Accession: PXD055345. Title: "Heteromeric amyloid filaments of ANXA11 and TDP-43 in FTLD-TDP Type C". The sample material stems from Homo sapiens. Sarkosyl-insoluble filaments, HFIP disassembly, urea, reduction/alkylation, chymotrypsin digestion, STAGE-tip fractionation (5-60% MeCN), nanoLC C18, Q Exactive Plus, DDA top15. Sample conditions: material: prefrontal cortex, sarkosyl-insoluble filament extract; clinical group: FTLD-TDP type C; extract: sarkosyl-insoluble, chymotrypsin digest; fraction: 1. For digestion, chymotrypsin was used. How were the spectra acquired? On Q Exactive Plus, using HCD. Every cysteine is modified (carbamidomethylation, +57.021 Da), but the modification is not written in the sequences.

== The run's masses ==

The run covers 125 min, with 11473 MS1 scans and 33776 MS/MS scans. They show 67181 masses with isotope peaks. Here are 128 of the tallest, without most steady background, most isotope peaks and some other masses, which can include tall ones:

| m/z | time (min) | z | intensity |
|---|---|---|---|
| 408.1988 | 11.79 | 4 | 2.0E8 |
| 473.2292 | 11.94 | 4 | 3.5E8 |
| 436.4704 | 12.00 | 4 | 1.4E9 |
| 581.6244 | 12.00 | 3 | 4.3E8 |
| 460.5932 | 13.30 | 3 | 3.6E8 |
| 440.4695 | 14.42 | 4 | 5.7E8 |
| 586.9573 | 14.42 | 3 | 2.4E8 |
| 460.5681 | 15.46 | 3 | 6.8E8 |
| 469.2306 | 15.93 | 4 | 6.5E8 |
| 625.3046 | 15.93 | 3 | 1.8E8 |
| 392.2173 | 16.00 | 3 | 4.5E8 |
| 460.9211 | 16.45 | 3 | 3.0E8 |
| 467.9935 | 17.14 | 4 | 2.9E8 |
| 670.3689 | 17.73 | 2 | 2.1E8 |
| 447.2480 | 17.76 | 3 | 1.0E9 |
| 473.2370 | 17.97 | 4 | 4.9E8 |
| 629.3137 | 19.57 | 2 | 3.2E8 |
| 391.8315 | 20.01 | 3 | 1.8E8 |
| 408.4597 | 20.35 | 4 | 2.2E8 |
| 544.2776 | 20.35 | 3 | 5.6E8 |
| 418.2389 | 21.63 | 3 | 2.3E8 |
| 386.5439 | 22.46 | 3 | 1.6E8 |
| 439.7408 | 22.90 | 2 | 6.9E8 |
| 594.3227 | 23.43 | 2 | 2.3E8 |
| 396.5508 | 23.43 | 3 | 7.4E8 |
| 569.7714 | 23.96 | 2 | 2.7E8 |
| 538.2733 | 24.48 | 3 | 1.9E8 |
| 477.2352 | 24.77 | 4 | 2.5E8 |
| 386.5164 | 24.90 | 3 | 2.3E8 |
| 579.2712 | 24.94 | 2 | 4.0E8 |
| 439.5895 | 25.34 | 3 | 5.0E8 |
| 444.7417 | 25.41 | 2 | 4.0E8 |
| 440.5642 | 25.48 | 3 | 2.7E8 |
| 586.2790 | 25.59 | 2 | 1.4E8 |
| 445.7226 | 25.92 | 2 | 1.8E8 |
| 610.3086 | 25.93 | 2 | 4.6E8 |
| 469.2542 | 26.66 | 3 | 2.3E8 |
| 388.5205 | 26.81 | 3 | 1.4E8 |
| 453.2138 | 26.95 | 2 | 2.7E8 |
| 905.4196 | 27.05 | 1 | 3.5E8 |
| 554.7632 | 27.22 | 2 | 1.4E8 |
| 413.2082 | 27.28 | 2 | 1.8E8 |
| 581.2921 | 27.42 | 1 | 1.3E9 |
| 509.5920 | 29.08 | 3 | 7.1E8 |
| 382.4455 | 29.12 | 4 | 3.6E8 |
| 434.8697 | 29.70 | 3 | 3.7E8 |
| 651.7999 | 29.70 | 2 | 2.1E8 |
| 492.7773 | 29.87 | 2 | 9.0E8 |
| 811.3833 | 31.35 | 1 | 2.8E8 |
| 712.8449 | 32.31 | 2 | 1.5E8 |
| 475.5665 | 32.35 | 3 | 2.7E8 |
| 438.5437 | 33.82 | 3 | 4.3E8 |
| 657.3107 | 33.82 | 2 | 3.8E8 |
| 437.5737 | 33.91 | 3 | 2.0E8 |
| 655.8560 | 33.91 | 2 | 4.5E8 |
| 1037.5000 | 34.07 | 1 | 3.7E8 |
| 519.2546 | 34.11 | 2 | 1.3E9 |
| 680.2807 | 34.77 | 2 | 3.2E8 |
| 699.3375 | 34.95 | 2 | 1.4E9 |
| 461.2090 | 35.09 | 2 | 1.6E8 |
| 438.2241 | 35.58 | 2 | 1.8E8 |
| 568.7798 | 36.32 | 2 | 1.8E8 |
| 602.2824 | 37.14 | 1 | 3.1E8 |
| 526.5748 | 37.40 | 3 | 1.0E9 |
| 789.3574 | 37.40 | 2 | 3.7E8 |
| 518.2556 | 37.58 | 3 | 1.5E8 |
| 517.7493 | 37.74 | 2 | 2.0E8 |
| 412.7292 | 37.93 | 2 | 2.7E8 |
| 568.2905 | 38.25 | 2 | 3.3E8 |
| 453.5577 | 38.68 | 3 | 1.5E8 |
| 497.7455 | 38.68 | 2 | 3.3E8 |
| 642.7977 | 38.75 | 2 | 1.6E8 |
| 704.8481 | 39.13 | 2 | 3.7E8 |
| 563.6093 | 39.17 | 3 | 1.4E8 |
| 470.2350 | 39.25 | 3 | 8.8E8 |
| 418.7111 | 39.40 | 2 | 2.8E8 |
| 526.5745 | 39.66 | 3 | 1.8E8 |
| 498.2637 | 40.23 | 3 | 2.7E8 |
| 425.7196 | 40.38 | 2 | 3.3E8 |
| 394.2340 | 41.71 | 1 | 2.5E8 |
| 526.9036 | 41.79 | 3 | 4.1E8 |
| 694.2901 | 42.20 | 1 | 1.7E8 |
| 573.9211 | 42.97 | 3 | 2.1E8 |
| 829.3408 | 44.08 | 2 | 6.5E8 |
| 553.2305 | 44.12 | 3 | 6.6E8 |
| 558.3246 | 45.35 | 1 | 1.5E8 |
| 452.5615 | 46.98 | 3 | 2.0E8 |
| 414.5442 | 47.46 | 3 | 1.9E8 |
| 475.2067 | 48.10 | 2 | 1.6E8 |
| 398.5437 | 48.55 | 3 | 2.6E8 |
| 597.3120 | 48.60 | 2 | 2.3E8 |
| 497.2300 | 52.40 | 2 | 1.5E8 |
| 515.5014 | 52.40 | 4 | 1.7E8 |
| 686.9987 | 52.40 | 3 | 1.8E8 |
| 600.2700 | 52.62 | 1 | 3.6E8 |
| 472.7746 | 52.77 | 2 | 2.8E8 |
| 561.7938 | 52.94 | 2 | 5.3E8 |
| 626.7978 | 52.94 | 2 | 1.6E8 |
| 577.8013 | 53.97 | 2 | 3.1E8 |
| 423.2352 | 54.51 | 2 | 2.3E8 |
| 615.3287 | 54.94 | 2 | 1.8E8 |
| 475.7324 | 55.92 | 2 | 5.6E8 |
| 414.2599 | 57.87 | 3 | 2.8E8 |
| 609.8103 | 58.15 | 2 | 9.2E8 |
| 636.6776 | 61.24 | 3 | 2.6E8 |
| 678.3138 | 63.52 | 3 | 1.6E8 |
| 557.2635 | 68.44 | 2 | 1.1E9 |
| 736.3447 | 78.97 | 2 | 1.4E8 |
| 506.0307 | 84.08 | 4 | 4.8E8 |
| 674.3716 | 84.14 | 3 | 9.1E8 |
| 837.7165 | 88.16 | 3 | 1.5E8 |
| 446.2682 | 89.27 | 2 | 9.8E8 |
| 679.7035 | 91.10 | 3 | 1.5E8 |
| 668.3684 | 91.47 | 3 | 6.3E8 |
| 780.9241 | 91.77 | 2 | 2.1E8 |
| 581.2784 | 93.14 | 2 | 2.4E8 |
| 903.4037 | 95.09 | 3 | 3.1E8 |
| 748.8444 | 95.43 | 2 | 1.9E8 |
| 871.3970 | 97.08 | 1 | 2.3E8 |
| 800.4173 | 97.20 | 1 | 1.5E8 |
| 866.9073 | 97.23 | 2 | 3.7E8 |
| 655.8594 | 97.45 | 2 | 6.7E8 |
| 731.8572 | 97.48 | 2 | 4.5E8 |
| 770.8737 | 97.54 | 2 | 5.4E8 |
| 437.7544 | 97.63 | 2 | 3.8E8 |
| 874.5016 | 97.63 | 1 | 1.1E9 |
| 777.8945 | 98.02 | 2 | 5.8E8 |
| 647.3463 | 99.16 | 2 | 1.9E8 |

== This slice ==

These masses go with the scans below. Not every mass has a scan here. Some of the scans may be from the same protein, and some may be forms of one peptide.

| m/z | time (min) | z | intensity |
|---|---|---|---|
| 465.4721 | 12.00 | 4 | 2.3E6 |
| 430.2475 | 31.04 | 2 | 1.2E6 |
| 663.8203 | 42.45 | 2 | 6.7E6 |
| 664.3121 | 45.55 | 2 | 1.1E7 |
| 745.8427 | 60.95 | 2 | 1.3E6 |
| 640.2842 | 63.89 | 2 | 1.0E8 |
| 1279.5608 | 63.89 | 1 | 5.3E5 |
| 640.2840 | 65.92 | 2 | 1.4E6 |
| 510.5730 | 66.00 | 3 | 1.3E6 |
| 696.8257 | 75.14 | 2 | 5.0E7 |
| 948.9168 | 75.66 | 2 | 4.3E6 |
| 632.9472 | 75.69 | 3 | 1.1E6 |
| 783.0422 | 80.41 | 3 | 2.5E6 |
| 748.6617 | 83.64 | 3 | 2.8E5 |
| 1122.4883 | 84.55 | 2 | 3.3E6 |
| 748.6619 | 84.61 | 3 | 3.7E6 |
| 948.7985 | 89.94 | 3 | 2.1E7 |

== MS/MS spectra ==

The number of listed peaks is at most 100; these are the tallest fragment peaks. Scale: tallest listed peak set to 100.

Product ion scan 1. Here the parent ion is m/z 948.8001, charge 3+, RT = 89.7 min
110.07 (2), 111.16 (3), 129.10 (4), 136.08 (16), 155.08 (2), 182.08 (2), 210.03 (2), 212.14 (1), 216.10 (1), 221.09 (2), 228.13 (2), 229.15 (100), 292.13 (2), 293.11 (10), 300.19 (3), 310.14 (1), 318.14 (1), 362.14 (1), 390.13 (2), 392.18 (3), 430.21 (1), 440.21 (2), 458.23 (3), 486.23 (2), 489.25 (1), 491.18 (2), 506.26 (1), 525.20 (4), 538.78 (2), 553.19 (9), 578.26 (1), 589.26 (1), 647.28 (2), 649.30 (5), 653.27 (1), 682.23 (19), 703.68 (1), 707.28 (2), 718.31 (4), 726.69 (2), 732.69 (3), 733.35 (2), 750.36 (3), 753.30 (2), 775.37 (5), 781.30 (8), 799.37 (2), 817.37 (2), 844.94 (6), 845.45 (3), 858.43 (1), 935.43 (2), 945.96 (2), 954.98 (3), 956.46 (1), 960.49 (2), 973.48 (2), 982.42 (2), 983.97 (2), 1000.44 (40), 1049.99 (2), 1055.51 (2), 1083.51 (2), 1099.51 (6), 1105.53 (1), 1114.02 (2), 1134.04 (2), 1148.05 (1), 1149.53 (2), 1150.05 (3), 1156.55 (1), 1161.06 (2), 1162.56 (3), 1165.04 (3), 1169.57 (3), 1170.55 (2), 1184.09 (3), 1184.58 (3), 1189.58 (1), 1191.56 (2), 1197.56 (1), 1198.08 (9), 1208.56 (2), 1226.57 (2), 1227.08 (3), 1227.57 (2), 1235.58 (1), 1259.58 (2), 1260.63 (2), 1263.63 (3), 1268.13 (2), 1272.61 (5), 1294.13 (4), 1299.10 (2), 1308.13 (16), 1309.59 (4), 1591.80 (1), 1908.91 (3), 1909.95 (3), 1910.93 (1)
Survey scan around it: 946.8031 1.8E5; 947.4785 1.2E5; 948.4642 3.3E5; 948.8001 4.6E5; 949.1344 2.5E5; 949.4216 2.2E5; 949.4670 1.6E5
Proposed sequence: YGPPYAGPGVTHVIVREDPCYSAGAPL isolated at M+1 [90%]
Fragment assignments: y(2) = 229.15 | y(3) = 300.19 | y(9) = 935.43 | y(24)^2 = 1263.63 | b(2) = 221.09 | b(3) = 318.14 | b(5) = 578.26 | b(6) = 649.30 | b(12) = 1197.56 | b(18)^2 = 954.98 | b(20)^2 = 1083.51 | b(21)^2 = 1165.04 | b(22)^2 = 1208.56 | b(24)^2 = 1272.61 | b(25)^2 = 1308.13 | b(18)-18^2 = 945.96 | b(21)-17^2 = 1156.55 | b(23)-17^2 = 1235.58 | b(25)-18^2 = 1299.10 | a(12) = 1169.57 | internal-GP = 155.08 | internal-SAG = 216.10 | internal-YAG = 292.13 | internal-PPYAG = 486.23 | imm. H = 110.07 | imm. Y = 136.08

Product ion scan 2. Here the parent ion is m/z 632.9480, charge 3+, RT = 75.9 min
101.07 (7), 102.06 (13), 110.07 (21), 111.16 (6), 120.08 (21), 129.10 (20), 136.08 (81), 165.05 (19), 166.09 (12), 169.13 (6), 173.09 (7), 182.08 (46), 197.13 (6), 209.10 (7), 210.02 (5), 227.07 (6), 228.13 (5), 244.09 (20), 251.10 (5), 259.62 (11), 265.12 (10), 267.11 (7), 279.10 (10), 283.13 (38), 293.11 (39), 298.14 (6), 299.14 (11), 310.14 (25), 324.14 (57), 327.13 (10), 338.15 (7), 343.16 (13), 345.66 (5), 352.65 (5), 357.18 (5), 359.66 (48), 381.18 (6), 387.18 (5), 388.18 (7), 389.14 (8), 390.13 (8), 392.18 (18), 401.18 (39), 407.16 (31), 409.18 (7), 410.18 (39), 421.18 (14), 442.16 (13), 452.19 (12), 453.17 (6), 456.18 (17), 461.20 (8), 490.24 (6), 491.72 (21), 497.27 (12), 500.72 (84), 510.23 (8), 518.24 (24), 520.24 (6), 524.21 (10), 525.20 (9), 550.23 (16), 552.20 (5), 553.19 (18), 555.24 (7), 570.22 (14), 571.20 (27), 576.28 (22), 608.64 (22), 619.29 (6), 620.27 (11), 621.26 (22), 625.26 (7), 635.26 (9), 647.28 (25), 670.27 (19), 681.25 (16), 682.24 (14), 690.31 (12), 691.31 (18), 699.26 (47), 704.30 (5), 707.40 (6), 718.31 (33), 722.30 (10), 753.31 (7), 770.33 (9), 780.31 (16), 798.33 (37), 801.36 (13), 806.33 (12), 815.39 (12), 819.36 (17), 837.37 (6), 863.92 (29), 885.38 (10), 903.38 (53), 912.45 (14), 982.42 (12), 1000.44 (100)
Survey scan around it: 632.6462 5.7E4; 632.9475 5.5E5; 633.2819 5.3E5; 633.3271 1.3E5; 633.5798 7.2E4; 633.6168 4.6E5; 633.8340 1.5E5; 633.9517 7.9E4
Proposed sequence: QDYYEVVPPN(deam)AHEATY [99%]
Fragment assignments: y(1) = 182.08 | y(2) = 283.13 | y(5) = 620.27 | y(6) = 691.31 | y(7) = 806.33 | y(8) = 903.38 | y(8)^2 = 452.19 | y(9) = 1000.44 | y(9)^2 = 500.72 | b(2) = 244.09 | b(3) = 407.16 | b(4) = 570.22 | b(5) = 699.26 | b(6) = 798.33 | y(2)-18 = 265.12 | y(8)-18 = 885.38 | y(9)-18 = 982.42 | y(9)-18^2 = 491.72 | b(2)-17 = 227.07 | b(3)-18 = 389.14 | b(3)-17 = 390.13 | b(4)-18 = 552.20 | b(4)-17 = 553.19 | b(5)-18 = 681.25 | b(5)-17 = 682.24 | b(6)-18 = 780.31 | a(1) = 101.07 | a(6) = 770.33 | internal-VP-28 = 169.13 | internal-AT = 173.09 | internal-VP = 197.13 | internal-AH = 209.10 | internal-DY-28 = 251.10 | internal-HE = 267.11 | internal-DY = 279.10 | internal-YE = 293.11 | internal-YY-28 = 299.14 | internal-PPN(deam) = 310.14 | internal-YY = 327.13 | internal-AHE = 338.15 | internal-PPN(deam)A = 381.18 | internal-YEV = 392.18 | internal-AHEA = 409.18 | internal-PN(deam)AH = 421.18 | internal-DYY = 442.16 | internal-N(deam)AHE = 453.17 | internal-YYE = 456.18 | internal-PPN(deam)AH = 518.24 | internal-PN(deam)AHE = 550.23 | internal-YYEV = 555.24 | internal-DYYE = 571.20 | internal-PN(deam)AHEA = 621.26 | internal-PPN(deam)AHE = 647.28 | imm. E = 102.06 | imm. H = 110.07 | imm. Y = 136.08

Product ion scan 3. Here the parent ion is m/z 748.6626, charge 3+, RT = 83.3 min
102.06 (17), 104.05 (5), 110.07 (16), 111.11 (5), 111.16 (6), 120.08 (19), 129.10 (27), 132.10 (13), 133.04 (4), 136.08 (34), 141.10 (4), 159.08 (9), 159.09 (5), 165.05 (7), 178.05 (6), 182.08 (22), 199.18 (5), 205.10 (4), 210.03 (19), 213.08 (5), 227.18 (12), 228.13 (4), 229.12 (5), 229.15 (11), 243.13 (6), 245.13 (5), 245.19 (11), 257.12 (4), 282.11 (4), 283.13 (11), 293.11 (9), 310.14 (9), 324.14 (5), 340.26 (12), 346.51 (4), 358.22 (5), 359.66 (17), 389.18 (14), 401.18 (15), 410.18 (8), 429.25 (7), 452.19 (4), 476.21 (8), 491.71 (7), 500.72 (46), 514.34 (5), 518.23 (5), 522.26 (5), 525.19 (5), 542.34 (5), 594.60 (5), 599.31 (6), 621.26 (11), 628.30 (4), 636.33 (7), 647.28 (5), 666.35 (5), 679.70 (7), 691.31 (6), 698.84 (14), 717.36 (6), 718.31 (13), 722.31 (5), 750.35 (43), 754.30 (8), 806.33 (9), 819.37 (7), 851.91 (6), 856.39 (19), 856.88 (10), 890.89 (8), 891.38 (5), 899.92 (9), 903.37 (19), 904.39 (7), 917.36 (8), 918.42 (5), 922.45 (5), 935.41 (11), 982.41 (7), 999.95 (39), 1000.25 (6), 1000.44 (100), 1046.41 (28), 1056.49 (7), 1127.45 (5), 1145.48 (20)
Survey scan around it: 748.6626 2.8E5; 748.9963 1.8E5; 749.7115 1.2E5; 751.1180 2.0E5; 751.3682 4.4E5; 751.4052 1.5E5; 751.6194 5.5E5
Relative to scan 2, the neutral mass is about 347.14 Da heavier. The peaks in common include scan 2's y(1), y(2), y(6), y(7), y(8), y(8)^2, y(9) and y(9)^2. Moved by the same mass: scan 2's b(3) to 754.30 (b(6) here), b(4) to 917.36 (b(7) here), b(5) to 1046.41 (b(8) here), b(6) to 1145.48 (b(9) here).
Proposed sequence: SPYQDYYEVVPPN(deam)AHEATY [95%]
Fragment assignments: y(1) = 182.08 | y(2) = 283.13 | y(6) = 691.31 | y(7) = 806.33 | y(8) = 903.37 | y(8)^2 = 452.19 | y(9) = 1000.44 | y(9)^2 = 500.72 | b(4) = 476.21 | b(6) = 754.30 | b(7) = 917.36 | b(8) = 1046.41 | b(9) = 1145.48 | y(9)-18 = 982.41 | y(9)-18^2 = 491.71 | b(9)-18 = 1127.45 | internal-PPN(deam) = 310.14 | internal-PYQ = 389.18 | internal-PPN(deam)AH = 518.23 | internal-PN(deam)AHEA = 621.26 | internal-PPN(deam)AHE = 647.28 | imm. E = 102.06 | imm. H = 110.07 | imm. Y = 136.08

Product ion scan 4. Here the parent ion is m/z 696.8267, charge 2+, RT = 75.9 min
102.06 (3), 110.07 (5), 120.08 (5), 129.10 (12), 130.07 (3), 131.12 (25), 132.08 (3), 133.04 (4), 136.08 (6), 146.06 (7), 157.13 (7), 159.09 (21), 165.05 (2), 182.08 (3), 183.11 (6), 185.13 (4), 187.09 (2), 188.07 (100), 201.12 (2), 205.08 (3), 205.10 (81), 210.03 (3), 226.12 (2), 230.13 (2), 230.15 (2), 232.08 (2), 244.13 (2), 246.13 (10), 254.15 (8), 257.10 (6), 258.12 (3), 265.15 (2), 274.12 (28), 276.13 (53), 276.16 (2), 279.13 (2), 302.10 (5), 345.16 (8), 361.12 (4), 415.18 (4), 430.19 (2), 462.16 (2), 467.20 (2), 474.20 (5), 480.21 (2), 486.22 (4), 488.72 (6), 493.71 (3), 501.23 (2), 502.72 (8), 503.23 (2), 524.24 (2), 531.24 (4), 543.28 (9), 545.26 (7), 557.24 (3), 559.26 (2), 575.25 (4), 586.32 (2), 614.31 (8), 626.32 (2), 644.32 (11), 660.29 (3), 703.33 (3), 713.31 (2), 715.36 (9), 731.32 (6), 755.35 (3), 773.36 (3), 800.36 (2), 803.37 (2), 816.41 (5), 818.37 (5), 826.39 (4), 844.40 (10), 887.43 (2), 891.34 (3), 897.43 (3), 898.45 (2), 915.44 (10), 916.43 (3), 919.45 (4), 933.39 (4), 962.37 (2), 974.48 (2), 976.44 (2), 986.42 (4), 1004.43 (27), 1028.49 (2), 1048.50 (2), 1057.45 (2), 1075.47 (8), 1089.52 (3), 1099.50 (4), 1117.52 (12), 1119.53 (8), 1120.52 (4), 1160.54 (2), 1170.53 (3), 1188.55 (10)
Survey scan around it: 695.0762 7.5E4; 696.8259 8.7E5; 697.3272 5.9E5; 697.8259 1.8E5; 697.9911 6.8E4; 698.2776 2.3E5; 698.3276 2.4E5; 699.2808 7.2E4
Proposed sequence: LCAETKDDALAW [99%]
Fragment assignments: y(1) = 205.10 | y(2) = 276.13 | y(8) = 919.45 | y(10) = 1119.53 | b(2) = 274.12 | b(3) = 345.16 | b(4) = 474.20 | b(5) = 575.25 | b(7) = 818.37 | b(8) = 933.39 | b(8)^2 = 467.20 | b(9) = 1004.43 | b(9)^2 = 502.72 | b(10) = 1117.52 | b(10)^2 = 559.26 | b(11) = 1188.55 | y(1)-18 = 187.09 | y(2)-18 = 258.12 | b(5)-18 = 557.24 | b(7)-18 = 800.36 | b(9)-18 = 986.42 | b(9)-18^2 = 493.71 | b(10)-18 = 1099.50 | a(2) = 246.13 | a(9) = 976.44 | a(10) = 1089.52 | internal-AL-28 = 157.13 | internal-AL = 185.13 | internal-TK = 230.15 | internal-CA = 232.08 | internal-KD = 244.13 | internal-DDA = 302.10 | internal-CAE = 361.12 | internal-DDAL = 415.18 | internal-KDDA = 430.19 | internal-CAET = 462.16 | imm. E = 102.06 | imm. C(cam) = 133.04 | imm. W = 159.09

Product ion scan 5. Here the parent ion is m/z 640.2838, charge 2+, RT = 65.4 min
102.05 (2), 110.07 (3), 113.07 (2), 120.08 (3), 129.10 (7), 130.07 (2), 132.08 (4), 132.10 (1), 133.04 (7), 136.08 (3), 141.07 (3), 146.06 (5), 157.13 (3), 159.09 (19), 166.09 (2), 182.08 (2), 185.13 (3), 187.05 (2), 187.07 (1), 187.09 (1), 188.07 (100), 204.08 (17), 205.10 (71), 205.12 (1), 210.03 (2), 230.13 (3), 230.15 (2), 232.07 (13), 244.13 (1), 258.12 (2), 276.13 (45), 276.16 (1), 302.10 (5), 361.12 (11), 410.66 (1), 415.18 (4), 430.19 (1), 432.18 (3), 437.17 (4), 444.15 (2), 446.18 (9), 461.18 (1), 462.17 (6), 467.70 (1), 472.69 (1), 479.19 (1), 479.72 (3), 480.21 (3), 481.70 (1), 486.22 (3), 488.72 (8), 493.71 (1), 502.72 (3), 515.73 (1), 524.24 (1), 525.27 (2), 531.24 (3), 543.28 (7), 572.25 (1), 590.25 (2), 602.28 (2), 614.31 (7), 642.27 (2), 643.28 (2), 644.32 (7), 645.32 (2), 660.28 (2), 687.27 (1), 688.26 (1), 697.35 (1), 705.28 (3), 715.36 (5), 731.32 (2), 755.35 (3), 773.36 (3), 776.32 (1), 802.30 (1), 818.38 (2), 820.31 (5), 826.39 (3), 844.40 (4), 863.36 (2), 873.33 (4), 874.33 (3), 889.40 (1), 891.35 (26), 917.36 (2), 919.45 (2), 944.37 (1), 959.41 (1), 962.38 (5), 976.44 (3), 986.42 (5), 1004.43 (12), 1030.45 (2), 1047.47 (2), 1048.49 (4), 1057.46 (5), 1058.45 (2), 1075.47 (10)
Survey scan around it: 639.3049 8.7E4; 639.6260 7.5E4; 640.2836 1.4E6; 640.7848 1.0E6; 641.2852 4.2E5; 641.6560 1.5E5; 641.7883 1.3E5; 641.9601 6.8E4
Compared with scan 4, the neutral mass is about 113.09 Da lighter. Recurring here: that scan's y(1), y(2) and y(8). Moved by the same mass: scan 4's b(3) to 232.07 (b(2) here), b(4) to 361.12 (b(3) here), b(5) to 462.17 (b(4) here), b(7) to 705.28 (b(6) here), b(8) to 820.31 (b(7) here).
Proposed sequence: CAETKDDALAW [99%]
Fragment assignments: y(1) = 205.10 | y(2) = 276.13 | y(8) = 919.45 | y(9) = 1048.49 | b(2) = 232.07 | b(3) = 361.12 | b(4) = 462.17 | b(5) = 590.25 | b(6) = 705.28 | b(7) = 820.31 | b(7)^2 = 410.66 | b(8) = 891.35 | b(8)^2 = 446.18 | b(9) = 1004.43 | b(9)^2 = 502.72 | b(10) = 1075.47 | y(1)-18 = 187.09 | y(2)-18 = 258.12 | b(4)-18 = 444.15 | b(5)-18 = 572.25 | b(6)-18 = 687.27 | b(6)-17 = 688.26 | b(7)-18 = 802.30 | b(8)-18 = 873.33 | b(8)-17 = 874.33 | b(8)-18^2 = 437.17 | b(9)-18 = 986.42 | b(9)-18^2 = 493.71 | b(10)-18 = 1057.46 | b(10)-17 = 1058.45 | a(1) = 133.04 | a(2) = 204.08 | a(8) = 863.36 | a(9) = 976.44 | internal-AL-28 = 157.13 | internal-AL = 185.13 | internal-DA = 187.07 | internal-TK = 230.15 | internal-KD = 244.13 | internal-DDA = 302.10 | internal-DDAL = 415.18 | internal-KDDA = 430.19 | imm. E = 102.05 | imm. W = 159.09

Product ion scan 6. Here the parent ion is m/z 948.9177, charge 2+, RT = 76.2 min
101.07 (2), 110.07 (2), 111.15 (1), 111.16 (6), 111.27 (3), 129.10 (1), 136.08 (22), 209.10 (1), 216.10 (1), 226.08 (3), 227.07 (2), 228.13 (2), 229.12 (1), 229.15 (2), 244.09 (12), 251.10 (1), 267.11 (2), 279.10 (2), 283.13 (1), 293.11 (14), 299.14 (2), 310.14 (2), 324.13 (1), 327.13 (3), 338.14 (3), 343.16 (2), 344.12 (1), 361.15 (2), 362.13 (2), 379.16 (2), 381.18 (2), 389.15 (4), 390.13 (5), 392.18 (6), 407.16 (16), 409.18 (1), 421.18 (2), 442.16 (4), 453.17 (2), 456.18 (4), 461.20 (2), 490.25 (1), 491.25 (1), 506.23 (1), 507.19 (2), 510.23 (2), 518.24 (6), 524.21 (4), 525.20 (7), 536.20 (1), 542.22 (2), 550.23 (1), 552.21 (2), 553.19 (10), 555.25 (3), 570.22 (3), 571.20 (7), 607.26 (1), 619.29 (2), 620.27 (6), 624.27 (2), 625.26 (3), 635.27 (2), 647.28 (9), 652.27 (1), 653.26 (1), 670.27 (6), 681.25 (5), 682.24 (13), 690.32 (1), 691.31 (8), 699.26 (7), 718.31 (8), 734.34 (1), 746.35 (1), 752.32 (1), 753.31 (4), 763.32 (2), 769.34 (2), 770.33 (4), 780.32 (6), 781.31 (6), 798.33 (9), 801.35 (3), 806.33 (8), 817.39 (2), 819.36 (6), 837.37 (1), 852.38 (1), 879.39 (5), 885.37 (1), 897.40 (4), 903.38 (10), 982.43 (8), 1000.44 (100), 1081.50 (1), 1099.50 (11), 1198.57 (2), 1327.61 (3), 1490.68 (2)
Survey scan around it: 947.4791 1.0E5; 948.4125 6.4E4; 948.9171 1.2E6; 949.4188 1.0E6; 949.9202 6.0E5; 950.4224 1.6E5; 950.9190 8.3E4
The same neutral mass as scan 2, in a different charge state and at about the same time. Shared peaks include scan 2's b(5), b(6), y(2), y(5), y(6), y(7), y(8) and y(9).
Proposed sequence: QDYYEVVPPN(deam)AHEATY [99%]
Fragment assignments: y(2) = 283.13 | y(5) = 620.27 | y(6) = 691.31 | y(7) = 806.33 | y(8) = 903.38 | y(9) = 1000.44 | y(10) = 1099.50 | y(11) = 1198.57 | y(12) = 1327.61 | y(13) = 1490.68 | b(2) = 244.09 | b(3) = 407.16 | b(4) = 570.22 | b(5) = 699.26 | b(6) = 798.33 | b(7) = 897.40 | y(8)-18 = 885.37 | y(9)-18 = 982.43 | y(10)-18 = 1081.50 | b(2)-18 = 226.08 | b(2)-17 = 227.07 | b(3)-18 = 389.15 | b(3)-17 = 390.13 | b(4)-18 = 552.21 | b(4)-17 = 553.19 | b(5)-18 = 681.25 | b(5)-17 = 682.24 | b(6)-18 = 780.32 | b(6)-17 = 781.31 | b(7)-18 = 879.39 | a(1) = 101.07 | a(2) = 216.10 | a(3) = 379.16 | a(4) = 542.22 | a(6) = 770.33 | internal-AH = 209.10 | internal-EV = 229.12 | internal-DY-28 = 251.10 | internal-HE = 267.11 | internal-DY = 279.10 | internal-YE = 293.11 | internal-YY-28 = 299.14 | internal-PPN(deam) = 310.14 | internal-N(deam)AH = 324.13 | internal-YY = 327.13 | internal-AHE = 338.14 | internal-PPN(deam)A = 381.18 | internal-YEV = 392.18 | internal-AHEA = 409.18 | internal-DYY = 442.16 | internal-N(deam)AHE = 453.17 | internal-YYE = 456.18 | internal-YEVV = 491.25 | internal-PPN(deam)AH = 518.24 | internal-PN(deam)AHE = 550.23 | internal-YYEV = 555.25 | internal-DYYE = 571.20 | internal-PPN(deam)AHE = 647.28 | imm. H = 110.07 | imm. Y = 136.08

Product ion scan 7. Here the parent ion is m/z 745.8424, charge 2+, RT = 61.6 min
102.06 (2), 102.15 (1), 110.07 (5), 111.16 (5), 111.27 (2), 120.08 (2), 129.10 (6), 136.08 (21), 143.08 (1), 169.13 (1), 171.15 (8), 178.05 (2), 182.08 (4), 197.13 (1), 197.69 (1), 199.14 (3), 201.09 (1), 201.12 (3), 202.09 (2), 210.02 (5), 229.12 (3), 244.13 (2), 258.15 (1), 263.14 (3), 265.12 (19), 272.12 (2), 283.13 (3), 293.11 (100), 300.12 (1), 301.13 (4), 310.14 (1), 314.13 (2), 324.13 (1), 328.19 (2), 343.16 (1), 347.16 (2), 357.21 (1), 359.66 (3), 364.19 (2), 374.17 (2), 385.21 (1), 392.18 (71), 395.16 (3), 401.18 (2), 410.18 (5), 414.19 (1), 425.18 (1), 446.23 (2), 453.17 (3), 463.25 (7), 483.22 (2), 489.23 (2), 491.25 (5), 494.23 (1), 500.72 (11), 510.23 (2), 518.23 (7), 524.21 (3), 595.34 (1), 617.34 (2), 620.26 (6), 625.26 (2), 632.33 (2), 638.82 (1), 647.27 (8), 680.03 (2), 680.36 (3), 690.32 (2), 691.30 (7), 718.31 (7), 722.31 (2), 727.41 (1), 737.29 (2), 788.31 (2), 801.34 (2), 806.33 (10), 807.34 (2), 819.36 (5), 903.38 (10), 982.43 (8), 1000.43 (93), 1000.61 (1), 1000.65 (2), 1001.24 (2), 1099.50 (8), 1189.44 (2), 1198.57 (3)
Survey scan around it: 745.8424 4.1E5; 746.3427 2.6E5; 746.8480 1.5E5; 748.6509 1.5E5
Against scan 6, the neutral mass is about 406.15 Da lighter. Recurring here: that scan's y(2), y(5), y(6), y(7), y(8), y(9), y(10) and y(11). Moved by the same mass: scan 6's b(5) to 293.11 (b(2) here), b(6) to 392.18 (b(3) here), b(7) to 491.25 (b(4) here).
Proposed sequence: YEVVPPN(deam)AHEATY [99%]
Fragment assignments: y(1) = 182.08 | y(2) = 283.13 | y(5) = 620.26 | y(6) = 691.30 | y(7) = 806.33 | y(8) = 903.38 | y(9) = 1000.43 | y(9)^2 = 500.72 | y(10) = 1099.50 | y(11) = 1198.57 | b(2) = 293.11 | b(3) = 392.18 | b(4) = 491.25 | y(7)-18 = 788.31 | y(7)-17^2 = 395.16 | y(9)-18 = 982.43 | b(3)-18 = 374.17 | a(2) = 265.12 | a(3) = 364.19 | a(4) = 463.25 | internal-VP-28 = 169.13 | internal-VV-28 = 171.15 | internal-VP = 197.13 | internal-VV = 199.14 | internal-EA = 201.09 | internal-EV-28 = 201.12 | internal-EV = 229.12 | internal-PPN(deam) = 310.14 | internal-EVV = 328.19 | internal-N(deam)AHE = 453.17 | internal-PPN(deam)AH = 518.23 | imm. E = 102.06 | imm. H = 110.07 | imm. Y = 136.08

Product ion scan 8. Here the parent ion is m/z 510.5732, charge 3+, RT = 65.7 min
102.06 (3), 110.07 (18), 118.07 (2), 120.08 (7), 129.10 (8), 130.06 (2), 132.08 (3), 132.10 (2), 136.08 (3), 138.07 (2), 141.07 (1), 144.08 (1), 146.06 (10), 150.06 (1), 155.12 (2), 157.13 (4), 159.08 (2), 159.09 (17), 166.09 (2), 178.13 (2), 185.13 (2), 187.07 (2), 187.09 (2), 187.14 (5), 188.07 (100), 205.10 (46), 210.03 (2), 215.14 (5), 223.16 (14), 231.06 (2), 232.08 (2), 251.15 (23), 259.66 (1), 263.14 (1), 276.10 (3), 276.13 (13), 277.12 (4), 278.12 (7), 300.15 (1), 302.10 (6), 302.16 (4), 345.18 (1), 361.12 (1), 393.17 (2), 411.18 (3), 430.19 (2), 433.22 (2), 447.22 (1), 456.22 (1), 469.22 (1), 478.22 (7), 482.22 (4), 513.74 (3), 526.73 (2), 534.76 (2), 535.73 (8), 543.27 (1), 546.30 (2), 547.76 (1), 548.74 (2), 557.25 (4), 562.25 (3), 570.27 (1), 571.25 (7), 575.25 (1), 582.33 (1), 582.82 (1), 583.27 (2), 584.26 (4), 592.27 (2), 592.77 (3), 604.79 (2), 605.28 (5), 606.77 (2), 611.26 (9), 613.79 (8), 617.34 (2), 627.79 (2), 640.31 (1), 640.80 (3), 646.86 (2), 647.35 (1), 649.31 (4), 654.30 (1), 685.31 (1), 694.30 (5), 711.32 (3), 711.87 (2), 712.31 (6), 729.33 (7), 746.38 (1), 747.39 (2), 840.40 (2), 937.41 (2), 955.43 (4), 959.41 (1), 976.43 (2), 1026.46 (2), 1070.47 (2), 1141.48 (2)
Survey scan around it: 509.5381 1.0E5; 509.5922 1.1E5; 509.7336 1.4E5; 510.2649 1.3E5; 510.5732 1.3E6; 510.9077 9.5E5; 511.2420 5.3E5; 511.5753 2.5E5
Compared with scan 4, this peptide measures about 137.06 Da heavier. Recurring here: that scan's y(1) and y(2). Moved by the same mass: scan 4's b(2) to 411.18 (b(3) here), b(3) to 482.22 (b(4) here), b(4) to 611.26 (b(5) here), b(5) to 712.31 (b(6) here), b(7) to 955.43 (b(8) here).
Proposed sequence: HLCAETKDDALAW [99%]
Fragment assignments: y(1) = 205.10 | y(2) = 276.13 | b(2) = 251.15 | b(3) = 411.18 | b(4) = 482.22 | b(5) = 611.26 | b(6) = 712.31 | b(7) = 840.40 | b(8) = 955.43 | b(8)^2 = 478.22 | b(9)^2 = 535.73 | b(10) = 1141.48 | b(10)^2 = 571.25 | b(11)^2 = 627.79 | y(1)-18 = 187.09 | b(3)-18 = 393.17 | b(6)-18 = 694.30 | b(8)-18 = 937.41 | b(9)-18^2 = 526.73 | b(10)-18^2 = 562.25 | b(12)-18^2 = 654.30 | a(2) = 223.16 | a(5) = 583.27 | internal-AL-28 = 157.13 | internal-DA-28 = 159.08 | internal-AL = 185.13 | internal-DA = 187.07 | internal-DD = 231.06 | internal-CA = 232.08 | internal-DAL = 300.15 | internal-DDA = 302.10 | internal-CAE = 361.12 | internal-KDDA = 430.19 | imm. E = 102.06 | imm. H = 110.07 | imm. W = 159.09

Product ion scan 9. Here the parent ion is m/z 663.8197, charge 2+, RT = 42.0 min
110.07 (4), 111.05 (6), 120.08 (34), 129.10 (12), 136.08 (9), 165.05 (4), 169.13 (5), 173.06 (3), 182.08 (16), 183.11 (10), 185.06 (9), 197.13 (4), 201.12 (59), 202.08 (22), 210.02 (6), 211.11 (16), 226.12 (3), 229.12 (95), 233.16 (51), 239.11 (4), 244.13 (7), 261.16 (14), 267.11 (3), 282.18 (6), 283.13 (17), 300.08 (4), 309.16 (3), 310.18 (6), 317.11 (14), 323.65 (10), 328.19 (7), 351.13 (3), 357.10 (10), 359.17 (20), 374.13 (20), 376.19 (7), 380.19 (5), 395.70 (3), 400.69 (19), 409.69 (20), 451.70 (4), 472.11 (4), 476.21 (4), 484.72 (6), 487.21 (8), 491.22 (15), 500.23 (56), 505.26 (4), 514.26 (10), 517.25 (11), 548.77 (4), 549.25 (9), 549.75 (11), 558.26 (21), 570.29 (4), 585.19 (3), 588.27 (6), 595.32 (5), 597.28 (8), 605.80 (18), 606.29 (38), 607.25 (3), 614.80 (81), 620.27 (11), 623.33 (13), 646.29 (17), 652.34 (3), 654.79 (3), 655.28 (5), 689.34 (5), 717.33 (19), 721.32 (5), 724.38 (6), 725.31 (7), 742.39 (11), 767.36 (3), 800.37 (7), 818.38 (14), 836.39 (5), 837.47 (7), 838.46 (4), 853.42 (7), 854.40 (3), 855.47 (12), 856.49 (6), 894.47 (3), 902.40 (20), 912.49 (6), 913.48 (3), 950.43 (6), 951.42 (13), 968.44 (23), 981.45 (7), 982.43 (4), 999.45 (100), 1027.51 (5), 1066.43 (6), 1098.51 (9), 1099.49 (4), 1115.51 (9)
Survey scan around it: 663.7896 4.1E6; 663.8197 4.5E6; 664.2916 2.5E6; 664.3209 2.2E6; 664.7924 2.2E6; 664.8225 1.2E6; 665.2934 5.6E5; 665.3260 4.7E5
Compared with scan 7, the neutral mass is about 164.05 Da lighter. The peaks in common include scan 7's y(1), y(2) and y(5).
Proposed sequence: EVVPPNAHEATY [90%]; alternatively EVVPPNAEHATY [5%]
The order of two neighbouring residues is in doubt.
Fragment assignments (top candidate): y(1) = 182.08 | y(2) = 283.13 | y(5) = 620.27 | y(8) = 902.40 | y(8)^2 = 451.70 | y(9) = 999.45 | y(9)^2 = 500.23 | y(10) = 1098.51 | b(2) = 229.12 | b(3) = 328.19 | y(9)-18 = 981.45 | y(9)-17 = 982.43 | y(9)-18^2 = 491.22 | b(2)-18 = 211.11 | b(3)-18 = 310.18 | a(2) = 201.12 | internal-PPN = 309.16 | internal-PPNA = 380.19 | internal-PPNAH = 517.25 | internal-PPNAHE = 646.29 | imm. H = 110.07 | imm. Y = 136.08

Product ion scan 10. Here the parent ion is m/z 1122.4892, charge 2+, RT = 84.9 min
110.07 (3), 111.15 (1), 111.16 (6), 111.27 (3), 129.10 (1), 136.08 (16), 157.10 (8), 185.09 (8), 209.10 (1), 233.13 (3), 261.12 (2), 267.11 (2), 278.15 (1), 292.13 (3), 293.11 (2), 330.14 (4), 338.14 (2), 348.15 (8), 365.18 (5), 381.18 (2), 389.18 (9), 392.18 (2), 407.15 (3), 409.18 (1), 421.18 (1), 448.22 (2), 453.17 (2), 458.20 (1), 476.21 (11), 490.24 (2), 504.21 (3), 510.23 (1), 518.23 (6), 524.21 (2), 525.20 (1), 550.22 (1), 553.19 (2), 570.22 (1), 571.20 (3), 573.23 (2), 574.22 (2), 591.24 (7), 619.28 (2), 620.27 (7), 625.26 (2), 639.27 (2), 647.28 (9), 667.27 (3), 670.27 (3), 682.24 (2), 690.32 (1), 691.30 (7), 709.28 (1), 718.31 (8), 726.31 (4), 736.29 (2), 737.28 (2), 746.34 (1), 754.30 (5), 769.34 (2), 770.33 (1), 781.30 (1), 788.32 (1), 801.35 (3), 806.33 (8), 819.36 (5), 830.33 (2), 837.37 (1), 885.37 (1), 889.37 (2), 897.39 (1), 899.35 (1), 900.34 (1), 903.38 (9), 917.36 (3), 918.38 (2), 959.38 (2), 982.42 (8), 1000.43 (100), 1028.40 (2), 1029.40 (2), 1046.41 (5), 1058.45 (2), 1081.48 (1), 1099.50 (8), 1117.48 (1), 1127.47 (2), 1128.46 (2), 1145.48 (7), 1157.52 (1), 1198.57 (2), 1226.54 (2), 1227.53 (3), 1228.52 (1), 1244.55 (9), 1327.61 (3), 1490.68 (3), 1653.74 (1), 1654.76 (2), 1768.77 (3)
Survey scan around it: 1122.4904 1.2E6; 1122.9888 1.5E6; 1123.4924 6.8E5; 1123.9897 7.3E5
The same neutral mass as scan 3, at another charge, but 2 min later. Recurring here: that scan's b(6), b(7), b(8), b(9), y(6), y(7), y(8) and y(9).
Proposed sequence: SPYQDYYEVVPPN(deam)AHEATY [99%]
Fragment assignments: y(5) = 620.27 | y(6) = 691.30 | y(7) = 806.33 | y(8) = 903.38 | y(9) = 1000.43 | y(10) = 1099.50 | y(11) = 1198.57 | y(12) = 1327.61 | y(13) = 1490.68 | y(14) = 1653.74 | y(15) = 1768.77 | b(2) = 185.09 | b(3) = 348.15 | b(4) = 476.21 | b(5) = 591.24 | b(6) = 754.30 | b(7) = 917.36 | b(8) = 1046.41 | b(9) = 1145.48 | b(10) = 1244.55 | y(7)-18 = 788.32 | y(8)-18 = 885.37 | y(9)-18 = 982.42 | b(3)-18 = 330.14 | b(4)-18 = 458.20 | b(5)-18 = 573.23 | b(5)-17 = 574.22 | b(6)-18 = 736.29 | b(6)-17 = 737.28 | b(7)-18 = 899.35 | b(7)-17 = 900.34 | b(8)-18 = 1028.40 | b(9)-18 = 1127.47 | b(10)-18 = 1226.54 | b(10)-17 = 1227.53 | a(2) = 157.10 | a(4) = 448.22 | a(6) = 726.31 | a(7) = 889.37 | a(9) = 1117.48 | internal-AH = 209.10 | internal-PY-28 = 233.13 | internal-PY = 261.12 | internal-HE = 267.11 | internal-YQ = 292.13 | internal-AHE = 338.14 | internal-PPN(deam)A = 381.18 | internal-PYQ = 389.18 | internal-YEV = 392.18 | internal-YQD = 407.15 | internal-AHEA = 409.18 | internal-PN(deam)AH = 421.18 | internal-N(deam)AHE = 453.17 | internal-PYQD = 504.21 | internal-PPN(deam)AH = 518.23 | internal-PN(deam)AHE = 550.22 | internal-YQDY = 570.22 | internal-DYYE = 571.20 | internal-PPN(deam)AHE = 647.28 | internal-PYQDY = 667.27 | internal-PYQDYY = 830.33 | imm. H = 110.07 | imm. Y = 136.08 | b(8)-18 M+1 = 1029.40 | y(14) M+1 = 1654.76

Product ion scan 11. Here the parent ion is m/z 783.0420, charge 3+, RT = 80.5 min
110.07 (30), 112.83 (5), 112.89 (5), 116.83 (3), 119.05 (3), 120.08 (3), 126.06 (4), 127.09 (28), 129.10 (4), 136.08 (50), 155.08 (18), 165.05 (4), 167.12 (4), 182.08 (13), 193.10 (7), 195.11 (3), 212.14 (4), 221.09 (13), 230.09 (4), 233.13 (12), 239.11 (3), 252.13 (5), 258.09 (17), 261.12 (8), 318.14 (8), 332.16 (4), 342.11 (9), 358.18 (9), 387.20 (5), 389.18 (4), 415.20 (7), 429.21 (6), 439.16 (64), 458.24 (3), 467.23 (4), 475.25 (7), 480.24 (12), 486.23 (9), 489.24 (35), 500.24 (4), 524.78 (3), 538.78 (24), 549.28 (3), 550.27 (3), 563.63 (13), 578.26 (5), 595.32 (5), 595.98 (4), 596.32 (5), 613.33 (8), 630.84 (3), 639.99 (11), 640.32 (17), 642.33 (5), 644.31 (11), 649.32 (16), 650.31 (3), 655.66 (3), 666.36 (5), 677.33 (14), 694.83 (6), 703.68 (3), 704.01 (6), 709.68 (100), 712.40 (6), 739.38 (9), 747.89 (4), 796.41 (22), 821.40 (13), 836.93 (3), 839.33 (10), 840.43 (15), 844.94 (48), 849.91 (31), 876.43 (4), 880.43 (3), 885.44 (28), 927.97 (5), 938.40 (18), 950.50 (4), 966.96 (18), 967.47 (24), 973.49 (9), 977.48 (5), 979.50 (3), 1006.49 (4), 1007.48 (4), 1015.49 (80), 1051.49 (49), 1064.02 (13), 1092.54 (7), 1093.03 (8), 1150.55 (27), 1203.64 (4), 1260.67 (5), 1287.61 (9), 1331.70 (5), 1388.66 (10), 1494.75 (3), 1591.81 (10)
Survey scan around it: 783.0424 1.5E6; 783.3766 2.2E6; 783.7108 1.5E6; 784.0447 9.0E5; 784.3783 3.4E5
Proposed sequence: YGPPYAGPGVTHVIVREDPCY [99%]
Fragment assignments: y(1) = 182.08 | y(2) = 342.11 | y(3) = 439.16 | y(6) = 839.33 | y(7) = 938.40 | y(8) = 1051.49 | y(9) = 1150.55 | y(10) = 1287.61 | y(10)^2 = 644.31 | y(11) = 1388.66 | y(11)^2 = 694.83 | y(14)^2 = 821.40 | y(15)^2 = 849.91 | y(16)^2 = 885.44 | y(17)^2 = 966.96 | y(18)^2 = 1015.49 | y(18)^3 = 677.33 | y(19)^2 = 1064.02 | y(19)^3 = 709.68 | b(2) = 221.09 | b(3) = 318.14 | b(4) = 415.20 | b(5) = 578.26 | y(16)-18^2 = 876.43 | y(18)-18^2 = 1006.49 | a(2) = 193.10 | a(4) = 387.20 | a(5) = 550.27 | internal-GP-28 = 127.09 | internal-GP = 155.08 | internal-PP-28 = 167.12 | internal-PP = 195.11 | internal-PC-28 = 230.09 | internal-PY-28 = 233.13 | internal-TH = 239.11 | internal-GPP = 252.13 | internal-PC = 258.09 | internal-PY = 261.12 | internal-PYA = 332.16 | internal-PPY = 358.18 | internal-PYAG = 389.18 | internal-PPYA = 429.21 | internal-PPYAG = 486.23 | internal-VRED = 500.24 | imm. H = 110.07 | imm. Y = 136.08 | y(17)^2 M+1 = 967.47

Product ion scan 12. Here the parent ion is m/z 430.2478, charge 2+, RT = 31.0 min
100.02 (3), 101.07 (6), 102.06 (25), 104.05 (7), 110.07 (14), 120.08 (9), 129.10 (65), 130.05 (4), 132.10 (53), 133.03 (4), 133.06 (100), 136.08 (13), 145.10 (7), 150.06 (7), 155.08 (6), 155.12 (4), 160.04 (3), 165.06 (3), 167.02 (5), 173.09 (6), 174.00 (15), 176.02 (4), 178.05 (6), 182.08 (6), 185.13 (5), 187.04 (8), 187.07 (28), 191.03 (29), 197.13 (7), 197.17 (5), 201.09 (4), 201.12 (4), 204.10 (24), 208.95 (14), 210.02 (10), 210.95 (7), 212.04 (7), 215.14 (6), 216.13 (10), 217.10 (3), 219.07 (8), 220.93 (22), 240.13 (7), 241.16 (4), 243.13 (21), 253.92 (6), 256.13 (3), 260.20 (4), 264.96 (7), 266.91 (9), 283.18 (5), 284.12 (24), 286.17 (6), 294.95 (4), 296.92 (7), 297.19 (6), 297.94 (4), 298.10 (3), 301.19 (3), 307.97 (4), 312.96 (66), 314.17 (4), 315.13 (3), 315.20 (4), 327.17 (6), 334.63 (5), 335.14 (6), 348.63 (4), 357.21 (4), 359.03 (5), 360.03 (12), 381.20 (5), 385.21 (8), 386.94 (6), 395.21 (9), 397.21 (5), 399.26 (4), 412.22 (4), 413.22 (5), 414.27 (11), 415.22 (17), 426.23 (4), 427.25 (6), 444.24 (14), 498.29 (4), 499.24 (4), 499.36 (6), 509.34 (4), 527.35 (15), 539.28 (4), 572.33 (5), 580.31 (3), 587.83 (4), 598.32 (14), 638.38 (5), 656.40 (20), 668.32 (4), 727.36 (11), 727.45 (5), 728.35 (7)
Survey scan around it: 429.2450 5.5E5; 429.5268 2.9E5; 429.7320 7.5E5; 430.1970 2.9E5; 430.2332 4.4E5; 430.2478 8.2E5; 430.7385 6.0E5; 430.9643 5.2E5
Proposed sequence: KTALLEAN [85%]; alternatively KATLIEAN [10%]
The fragments do not clearly separate these candidates.
Fragment assignments (top candidate): y(1) = 133.06 | y(2) = 204.10 | b(3) = 301.19 | b(4) = 414.27 | b(5) = 527.35 | b(6) = 656.40 | y(2)-17 = 187.07 | y(3)-18 = 315.13 | b(5)-18 = 509.34 | b(6)-18 = 638.38 | a(5) = 499.36 | internal-TAL = 286.17 | internal-LEA = 314.17 | internal-TALL = 399.26 | internal-ALLE = 427.25 | imm. E = 102.06

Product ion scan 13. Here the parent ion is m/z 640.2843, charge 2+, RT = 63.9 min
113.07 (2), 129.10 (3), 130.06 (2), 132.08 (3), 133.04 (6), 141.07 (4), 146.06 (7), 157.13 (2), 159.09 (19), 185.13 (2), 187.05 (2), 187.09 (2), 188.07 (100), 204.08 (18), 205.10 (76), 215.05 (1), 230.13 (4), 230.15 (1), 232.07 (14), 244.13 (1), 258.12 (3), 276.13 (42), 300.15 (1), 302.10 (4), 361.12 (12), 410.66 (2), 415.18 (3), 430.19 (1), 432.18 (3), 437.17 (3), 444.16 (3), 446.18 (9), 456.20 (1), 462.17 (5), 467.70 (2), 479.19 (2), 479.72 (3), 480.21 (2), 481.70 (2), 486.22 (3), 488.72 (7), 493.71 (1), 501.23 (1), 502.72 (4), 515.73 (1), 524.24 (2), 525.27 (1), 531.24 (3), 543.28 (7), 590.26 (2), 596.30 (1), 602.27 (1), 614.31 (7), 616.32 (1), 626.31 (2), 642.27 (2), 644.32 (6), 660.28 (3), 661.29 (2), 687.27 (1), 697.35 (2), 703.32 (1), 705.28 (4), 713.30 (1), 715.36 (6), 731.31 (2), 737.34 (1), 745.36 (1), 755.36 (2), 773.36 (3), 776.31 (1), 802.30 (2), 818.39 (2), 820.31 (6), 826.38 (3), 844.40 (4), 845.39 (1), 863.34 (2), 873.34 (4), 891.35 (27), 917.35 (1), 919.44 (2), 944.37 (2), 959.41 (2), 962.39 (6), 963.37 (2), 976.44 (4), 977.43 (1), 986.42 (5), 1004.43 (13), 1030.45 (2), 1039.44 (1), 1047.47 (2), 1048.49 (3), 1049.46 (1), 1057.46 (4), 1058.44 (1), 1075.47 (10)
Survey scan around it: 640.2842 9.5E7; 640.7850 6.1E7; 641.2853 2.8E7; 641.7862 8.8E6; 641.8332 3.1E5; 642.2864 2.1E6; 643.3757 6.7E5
The same precursor as scan 5, but 2 min earlier. Recurring here: that scan's b(8), b(8)^2, b(9), b(9)^2, b(10), y(1), y(2) and y(9).
Proposed sequence: CAETKDDALAW [99%]
Fragment assignments: y(1) = 205.10 | y(2) = 276.13 | y(9) = 1048.49 | b(2) = 232.07 | b(3) = 361.12 | b(4) = 462.17 | b(5) = 590.26 | b(6) = 705.28 | b(7) = 820.31 | b(7)^2 = 410.66 | b(8) = 891.35 | b(8)^2 = 446.18 | b(9) = 1004.43 | b(9)^2 = 502.72 | b(10) = 1075.47 | y(1)-18 = 187.09 | y(2)-18 = 258.12 | b(4)-18 = 444.16 | b(6)-18 = 687.27 | b(7)-18 = 802.30 | b(8)-18 = 873.34 | b(8)-18^2 = 437.17 | b(9)-18 = 986.42 | b(9)-18^2 = 493.71 | b(10)-18 = 1057.46 | b(10)-17 = 1058.44 | a(1) = 133.04 | a(2) = 204.08 | a(9) = 976.44 | a(10) = 1047.47 | internal-AL-28 = 157.13 | internal-AL = 185.13 | internal-TK = 230.15 | internal-KD = 244.13 | internal-DAL = 300.15 | internal-DDA = 302.10 | internal-DDAL = 415.18 | internal-KDDA = 430.19 | imm. W = 159.09

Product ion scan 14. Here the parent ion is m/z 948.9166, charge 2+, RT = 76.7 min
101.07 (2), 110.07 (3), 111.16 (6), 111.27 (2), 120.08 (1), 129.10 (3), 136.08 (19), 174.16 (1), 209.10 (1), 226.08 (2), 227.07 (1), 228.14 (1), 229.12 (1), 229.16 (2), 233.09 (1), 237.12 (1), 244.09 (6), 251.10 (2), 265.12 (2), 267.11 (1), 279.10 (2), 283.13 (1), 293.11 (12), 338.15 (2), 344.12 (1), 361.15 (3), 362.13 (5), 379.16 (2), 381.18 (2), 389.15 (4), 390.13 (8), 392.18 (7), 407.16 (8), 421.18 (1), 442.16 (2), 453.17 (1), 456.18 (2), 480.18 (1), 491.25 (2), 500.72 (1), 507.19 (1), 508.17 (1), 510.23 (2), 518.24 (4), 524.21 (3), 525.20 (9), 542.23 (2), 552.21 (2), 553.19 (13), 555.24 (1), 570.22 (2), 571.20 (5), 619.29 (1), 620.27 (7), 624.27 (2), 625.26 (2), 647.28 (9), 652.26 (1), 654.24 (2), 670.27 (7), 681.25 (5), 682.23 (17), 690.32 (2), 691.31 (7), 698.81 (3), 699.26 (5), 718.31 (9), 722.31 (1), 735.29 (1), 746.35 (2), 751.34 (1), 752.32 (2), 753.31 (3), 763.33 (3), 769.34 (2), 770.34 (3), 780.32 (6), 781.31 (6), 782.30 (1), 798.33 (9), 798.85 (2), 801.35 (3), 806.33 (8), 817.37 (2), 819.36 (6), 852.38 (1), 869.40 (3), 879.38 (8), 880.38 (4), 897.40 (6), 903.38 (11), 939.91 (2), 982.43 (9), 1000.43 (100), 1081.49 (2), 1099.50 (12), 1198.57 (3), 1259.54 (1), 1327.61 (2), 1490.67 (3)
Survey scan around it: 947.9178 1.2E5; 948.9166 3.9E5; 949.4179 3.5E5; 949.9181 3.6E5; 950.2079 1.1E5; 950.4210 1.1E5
The same precursor as scan 6. Recurring here: scan 6's y(6), y(7), y(8), y(9), y(10), y(11), y(12) and y(13).
Proposed sequence: QDYYEVVPPN(deam)AHEATY [99%]
Fragment assignments: y(2) = 283.13 | y(5) = 620.27 | y(6) = 691.31 | y(7) = 806.33 | y(8) = 903.38 | y(9) = 1000.43 | y(9)^2 = 500.72 | y(10) = 1099.50 | y(11) = 1198.57 | y(12) = 1327.61 | y(13) = 1490.67 | b(2) = 244.09 | b(3) = 407.16 | b(4) = 570.22 | b(5) = 699.26 | b(6) = 798.33 | b(7) = 897.40 | y(2)-18 = 265.12 | y(9)-18 = 982.43 | y(10)-18 = 1081.49 | b(2)-18 = 226.08 | b(2)-17 = 227.07 | b(3)-18 = 389.15 | b(3)-17 = 390.13 | b(4)-18 = 552.21 | b(4)-17 = 553.19 | b(5)-18 = 681.25 | b(5)-17 = 682.23 | b(6)-18 = 780.32 | b(6)-17 = 781.31 | b(7)-18 = 879.38 | b(7)-17 = 880.38 | b(11)-18 = 1259.54 | b(12)-18^2 = 698.81 | b(13)-18^2 = 763.33 | b(14)-18^2 = 798.85 | a(1) = 101.07 | a(3) = 379.16 | a(4) = 542.23 | a(6) = 770.34 | a(7) = 869.40 | precursor-18^2 = 939.91 | internal-AH = 209.10 | internal-EV = 229.12 | internal-DY-28 = 251.10 | internal-HE = 267.11 | internal-DY = 279.10 | internal-YE = 293.11 | internal-AHE = 338.15 | internal-YEV = 392.18 | internal-PN(deam)AH = 421.18 | internal-DYY = 442.16 | internal-N(deam)AHE = 453.17 | internal-YYE = 456.18 | internal-YEVV = 491.25 | internal-PPN(deam)AH = 518.24 | internal-YYEV = 555.24 | internal-DYYE = 571.20 | internal-PPN(deam)AHE = 647.28 | imm. H = 110.07 | imm. Y = 136.08

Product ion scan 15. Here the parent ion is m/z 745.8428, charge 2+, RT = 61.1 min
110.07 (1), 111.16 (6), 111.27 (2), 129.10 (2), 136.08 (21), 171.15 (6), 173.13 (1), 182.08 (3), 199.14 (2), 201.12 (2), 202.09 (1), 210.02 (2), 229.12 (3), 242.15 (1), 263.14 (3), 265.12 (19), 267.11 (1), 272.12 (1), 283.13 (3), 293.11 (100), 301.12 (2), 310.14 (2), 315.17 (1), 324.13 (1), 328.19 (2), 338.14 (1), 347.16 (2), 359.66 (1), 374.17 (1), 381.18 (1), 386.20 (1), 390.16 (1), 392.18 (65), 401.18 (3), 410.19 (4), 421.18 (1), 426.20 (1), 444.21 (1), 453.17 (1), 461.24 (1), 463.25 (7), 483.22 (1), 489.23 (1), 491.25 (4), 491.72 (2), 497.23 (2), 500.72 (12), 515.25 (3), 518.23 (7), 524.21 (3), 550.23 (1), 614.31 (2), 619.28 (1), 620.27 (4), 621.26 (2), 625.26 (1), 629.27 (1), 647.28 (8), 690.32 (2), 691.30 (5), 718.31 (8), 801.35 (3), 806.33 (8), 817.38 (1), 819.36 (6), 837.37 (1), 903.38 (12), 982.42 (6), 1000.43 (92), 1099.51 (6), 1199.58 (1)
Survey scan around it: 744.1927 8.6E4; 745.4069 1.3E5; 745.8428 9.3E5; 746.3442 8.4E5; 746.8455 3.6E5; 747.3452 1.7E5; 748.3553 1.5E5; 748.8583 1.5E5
Same precursor as scan 7. Recurring here: that scan's y(2), y(5), y(6), y(7), y(8), y(9), y(9)^2 and y(10).
Proposed sequence: YEVVPPN(deam)AHEATY [99%]
Fragment assignments: y(1) = 182.08 | y(2) = 283.13 | y(5) = 620.27 | y(6) = 691.30 | y(7) = 806.33 | y(8) = 903.38 | y(9) = 1000.43 | y(9)^2 = 500.72 | y(10) = 1099.51 | b(2) = 293.11 | b(3) = 392.18 | b(4) = 491.25 | y(9)-18 = 982.42 | y(9)-18^2 = 491.72 | b(3)-18 = 374.17 | a(2) = 265.12 | a(4) = 463.25 | internal-VV-28 = 171.15 | internal-VV = 199.14 | internal-EV-28 = 201.12 | internal-EV = 229.12 | internal-HE = 267.11 | internal-PPN(deam) = 310.14 | internal-N(deam)AH = 324.13 | internal-EVV = 328.19 | internal-AHE = 338.14 | internal-PPN(deam)A = 381.18 | internal-PN(deam)AH = 421.18 | internal-N(deam)AHE = 453.17 | internal-PPN(deam)AH = 518.23 | internal-PN(deam)AHEA = 621.26 | internal-PPN(deam)AHE = 647.28 | imm. H = 110.07 | imm. Y = 136.08

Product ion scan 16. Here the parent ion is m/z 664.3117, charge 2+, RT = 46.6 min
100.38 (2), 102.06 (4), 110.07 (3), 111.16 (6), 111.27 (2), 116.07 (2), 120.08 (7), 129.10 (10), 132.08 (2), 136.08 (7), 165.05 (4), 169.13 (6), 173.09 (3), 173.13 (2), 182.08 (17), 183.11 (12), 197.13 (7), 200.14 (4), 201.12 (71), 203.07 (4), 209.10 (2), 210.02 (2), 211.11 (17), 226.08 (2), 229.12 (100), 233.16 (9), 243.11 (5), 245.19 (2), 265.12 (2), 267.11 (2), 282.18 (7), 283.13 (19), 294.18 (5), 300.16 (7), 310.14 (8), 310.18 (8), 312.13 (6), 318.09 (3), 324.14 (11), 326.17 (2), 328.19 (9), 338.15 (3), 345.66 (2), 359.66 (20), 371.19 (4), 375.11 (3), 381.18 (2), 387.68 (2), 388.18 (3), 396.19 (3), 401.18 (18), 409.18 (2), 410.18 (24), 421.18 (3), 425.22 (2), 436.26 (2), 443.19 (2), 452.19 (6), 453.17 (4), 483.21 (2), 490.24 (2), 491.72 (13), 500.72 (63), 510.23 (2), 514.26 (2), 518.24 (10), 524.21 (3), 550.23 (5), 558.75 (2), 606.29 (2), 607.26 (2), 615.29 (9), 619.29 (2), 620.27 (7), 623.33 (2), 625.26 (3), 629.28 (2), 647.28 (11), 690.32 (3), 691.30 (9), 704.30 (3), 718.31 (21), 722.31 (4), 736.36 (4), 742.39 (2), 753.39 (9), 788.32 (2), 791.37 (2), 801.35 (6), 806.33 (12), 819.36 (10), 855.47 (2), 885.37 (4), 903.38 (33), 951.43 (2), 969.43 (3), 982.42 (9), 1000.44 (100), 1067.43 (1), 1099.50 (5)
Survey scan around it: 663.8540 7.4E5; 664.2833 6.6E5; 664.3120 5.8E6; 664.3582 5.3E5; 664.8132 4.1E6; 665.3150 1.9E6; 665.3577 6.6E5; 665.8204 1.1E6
Relative to scan 9, the neutral mass is about 0.98 Da heavier. Recurring here: scan 9's b(2), b(3), y(1), y(2) and y(5). Shifted by that mass, divided by the ion's charge: that scan's y(8) to 903.38, y(8)^2 to 452.19, y(9) to 1000.44, y(9)^2 to 500.72, y(10) to 1099.50.
Proposed sequence: EVVPPN(deam)AHEATY [99%]
Fragment assignments: y(1) = 182.08 | y(2) = 283.13 | y(4) = 483.21 | y(5) = 620.27 | y(6) = 691.30 | y(7) = 806.33 | y(8) = 903.38 | y(8)^2 = 452.19 | y(9) = 1000.44 | y(9)^2 = 500.72 | y(10) = 1099.50 | b(2) = 229.12 | b(3) = 328.19 | y(2)-18 = 265.12 | y(7)-18 = 788.32 | y(8)-18 = 885.37 | y(8)-18^2 = 443.19 | y(9)-18 = 982.42 | y(9)-18^2 = 491.72 | b(2)-18 = 211.11 | b(3)-18 = 310.18 | a(1) = 102.06 | a(2) = 201.12 | internal-VP-28 = 169.13 | internal-AT = 173.09 | internal-VP = 197.13 | internal-AH = 209.10 | internal-HE = 267.11 | internal-VPP = 294.18 | internal-PPN(deam) = 310.14 | internal-AHE = 338.15 | internal-PPN(deam)A = 381.18 | internal-AHEA = 409.18 | internal-PN(deam)AH = 421.18 | internal-N(deam)AHE = 453.17 | internal-PPN(deam)AH = 518.24 | internal-PPN(deam)AHE = 647.28 | imm. H = 110.07 | imm. Y = 136.08

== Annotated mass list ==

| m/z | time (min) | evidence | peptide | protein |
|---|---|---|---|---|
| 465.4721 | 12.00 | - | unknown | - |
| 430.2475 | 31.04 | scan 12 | KTALLEAN | PLEKHB1 |
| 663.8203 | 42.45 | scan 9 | EVVPPNAHEATY | PLEKHB1 |
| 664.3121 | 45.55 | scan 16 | EVVPPN(deam)AHEATY | PLEKHB1 |
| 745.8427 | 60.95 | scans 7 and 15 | YEVVPPN(deam)AHEATY | PLEKHB1 |
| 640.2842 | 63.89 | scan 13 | CAETKDDALAW | PLEKHB1 |
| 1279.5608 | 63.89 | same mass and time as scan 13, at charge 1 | CAETKDDALAW | PLEKHB1 |
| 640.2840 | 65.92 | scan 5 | CAETKDDALAW | PLEKHB1 |
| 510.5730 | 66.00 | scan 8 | HLCAETKDDALAW | PLEKHB1 |
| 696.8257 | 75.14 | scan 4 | LCAETKDDALAW | PLEKHB1 |
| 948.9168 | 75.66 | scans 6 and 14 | QDYYEVVPPN(deam)AHEATY | PLEKHB1 |
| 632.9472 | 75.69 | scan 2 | QDYYEVVPPN(deam)AHEATY | PLEKHB1 |
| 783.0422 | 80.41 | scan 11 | YGPPYAGPGVTHVIVREDPCY | PLEKHB1 |
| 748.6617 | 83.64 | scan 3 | SPYQDYYEVVPPN(deam)AHEATY | PLEKHB1 |
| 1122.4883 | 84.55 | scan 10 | SPYQDYYEVVPPN(deam)AHEATY | PLEKHB1 |
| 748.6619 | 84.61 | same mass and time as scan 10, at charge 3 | SPYQDYYEVVPPN(deam)AHEATY | PLEKHB1 |
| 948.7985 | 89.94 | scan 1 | YGPPYAGPGVTHVIVREDPCYSAGAPL isolated at M+1 | PLEKHB1 |

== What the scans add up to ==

- Scans 1, 2, 3, 4, 5, 6, 7, 8, 9, 10, 11, 12, 13, 14, 15 and 16: 10 peptides of Pleckstrin homology domain-containing family B member 1 (PLEKHB1, Q9UF11). These scans cover residues 107-127, 170-188 and 193-219 of its 243 residues.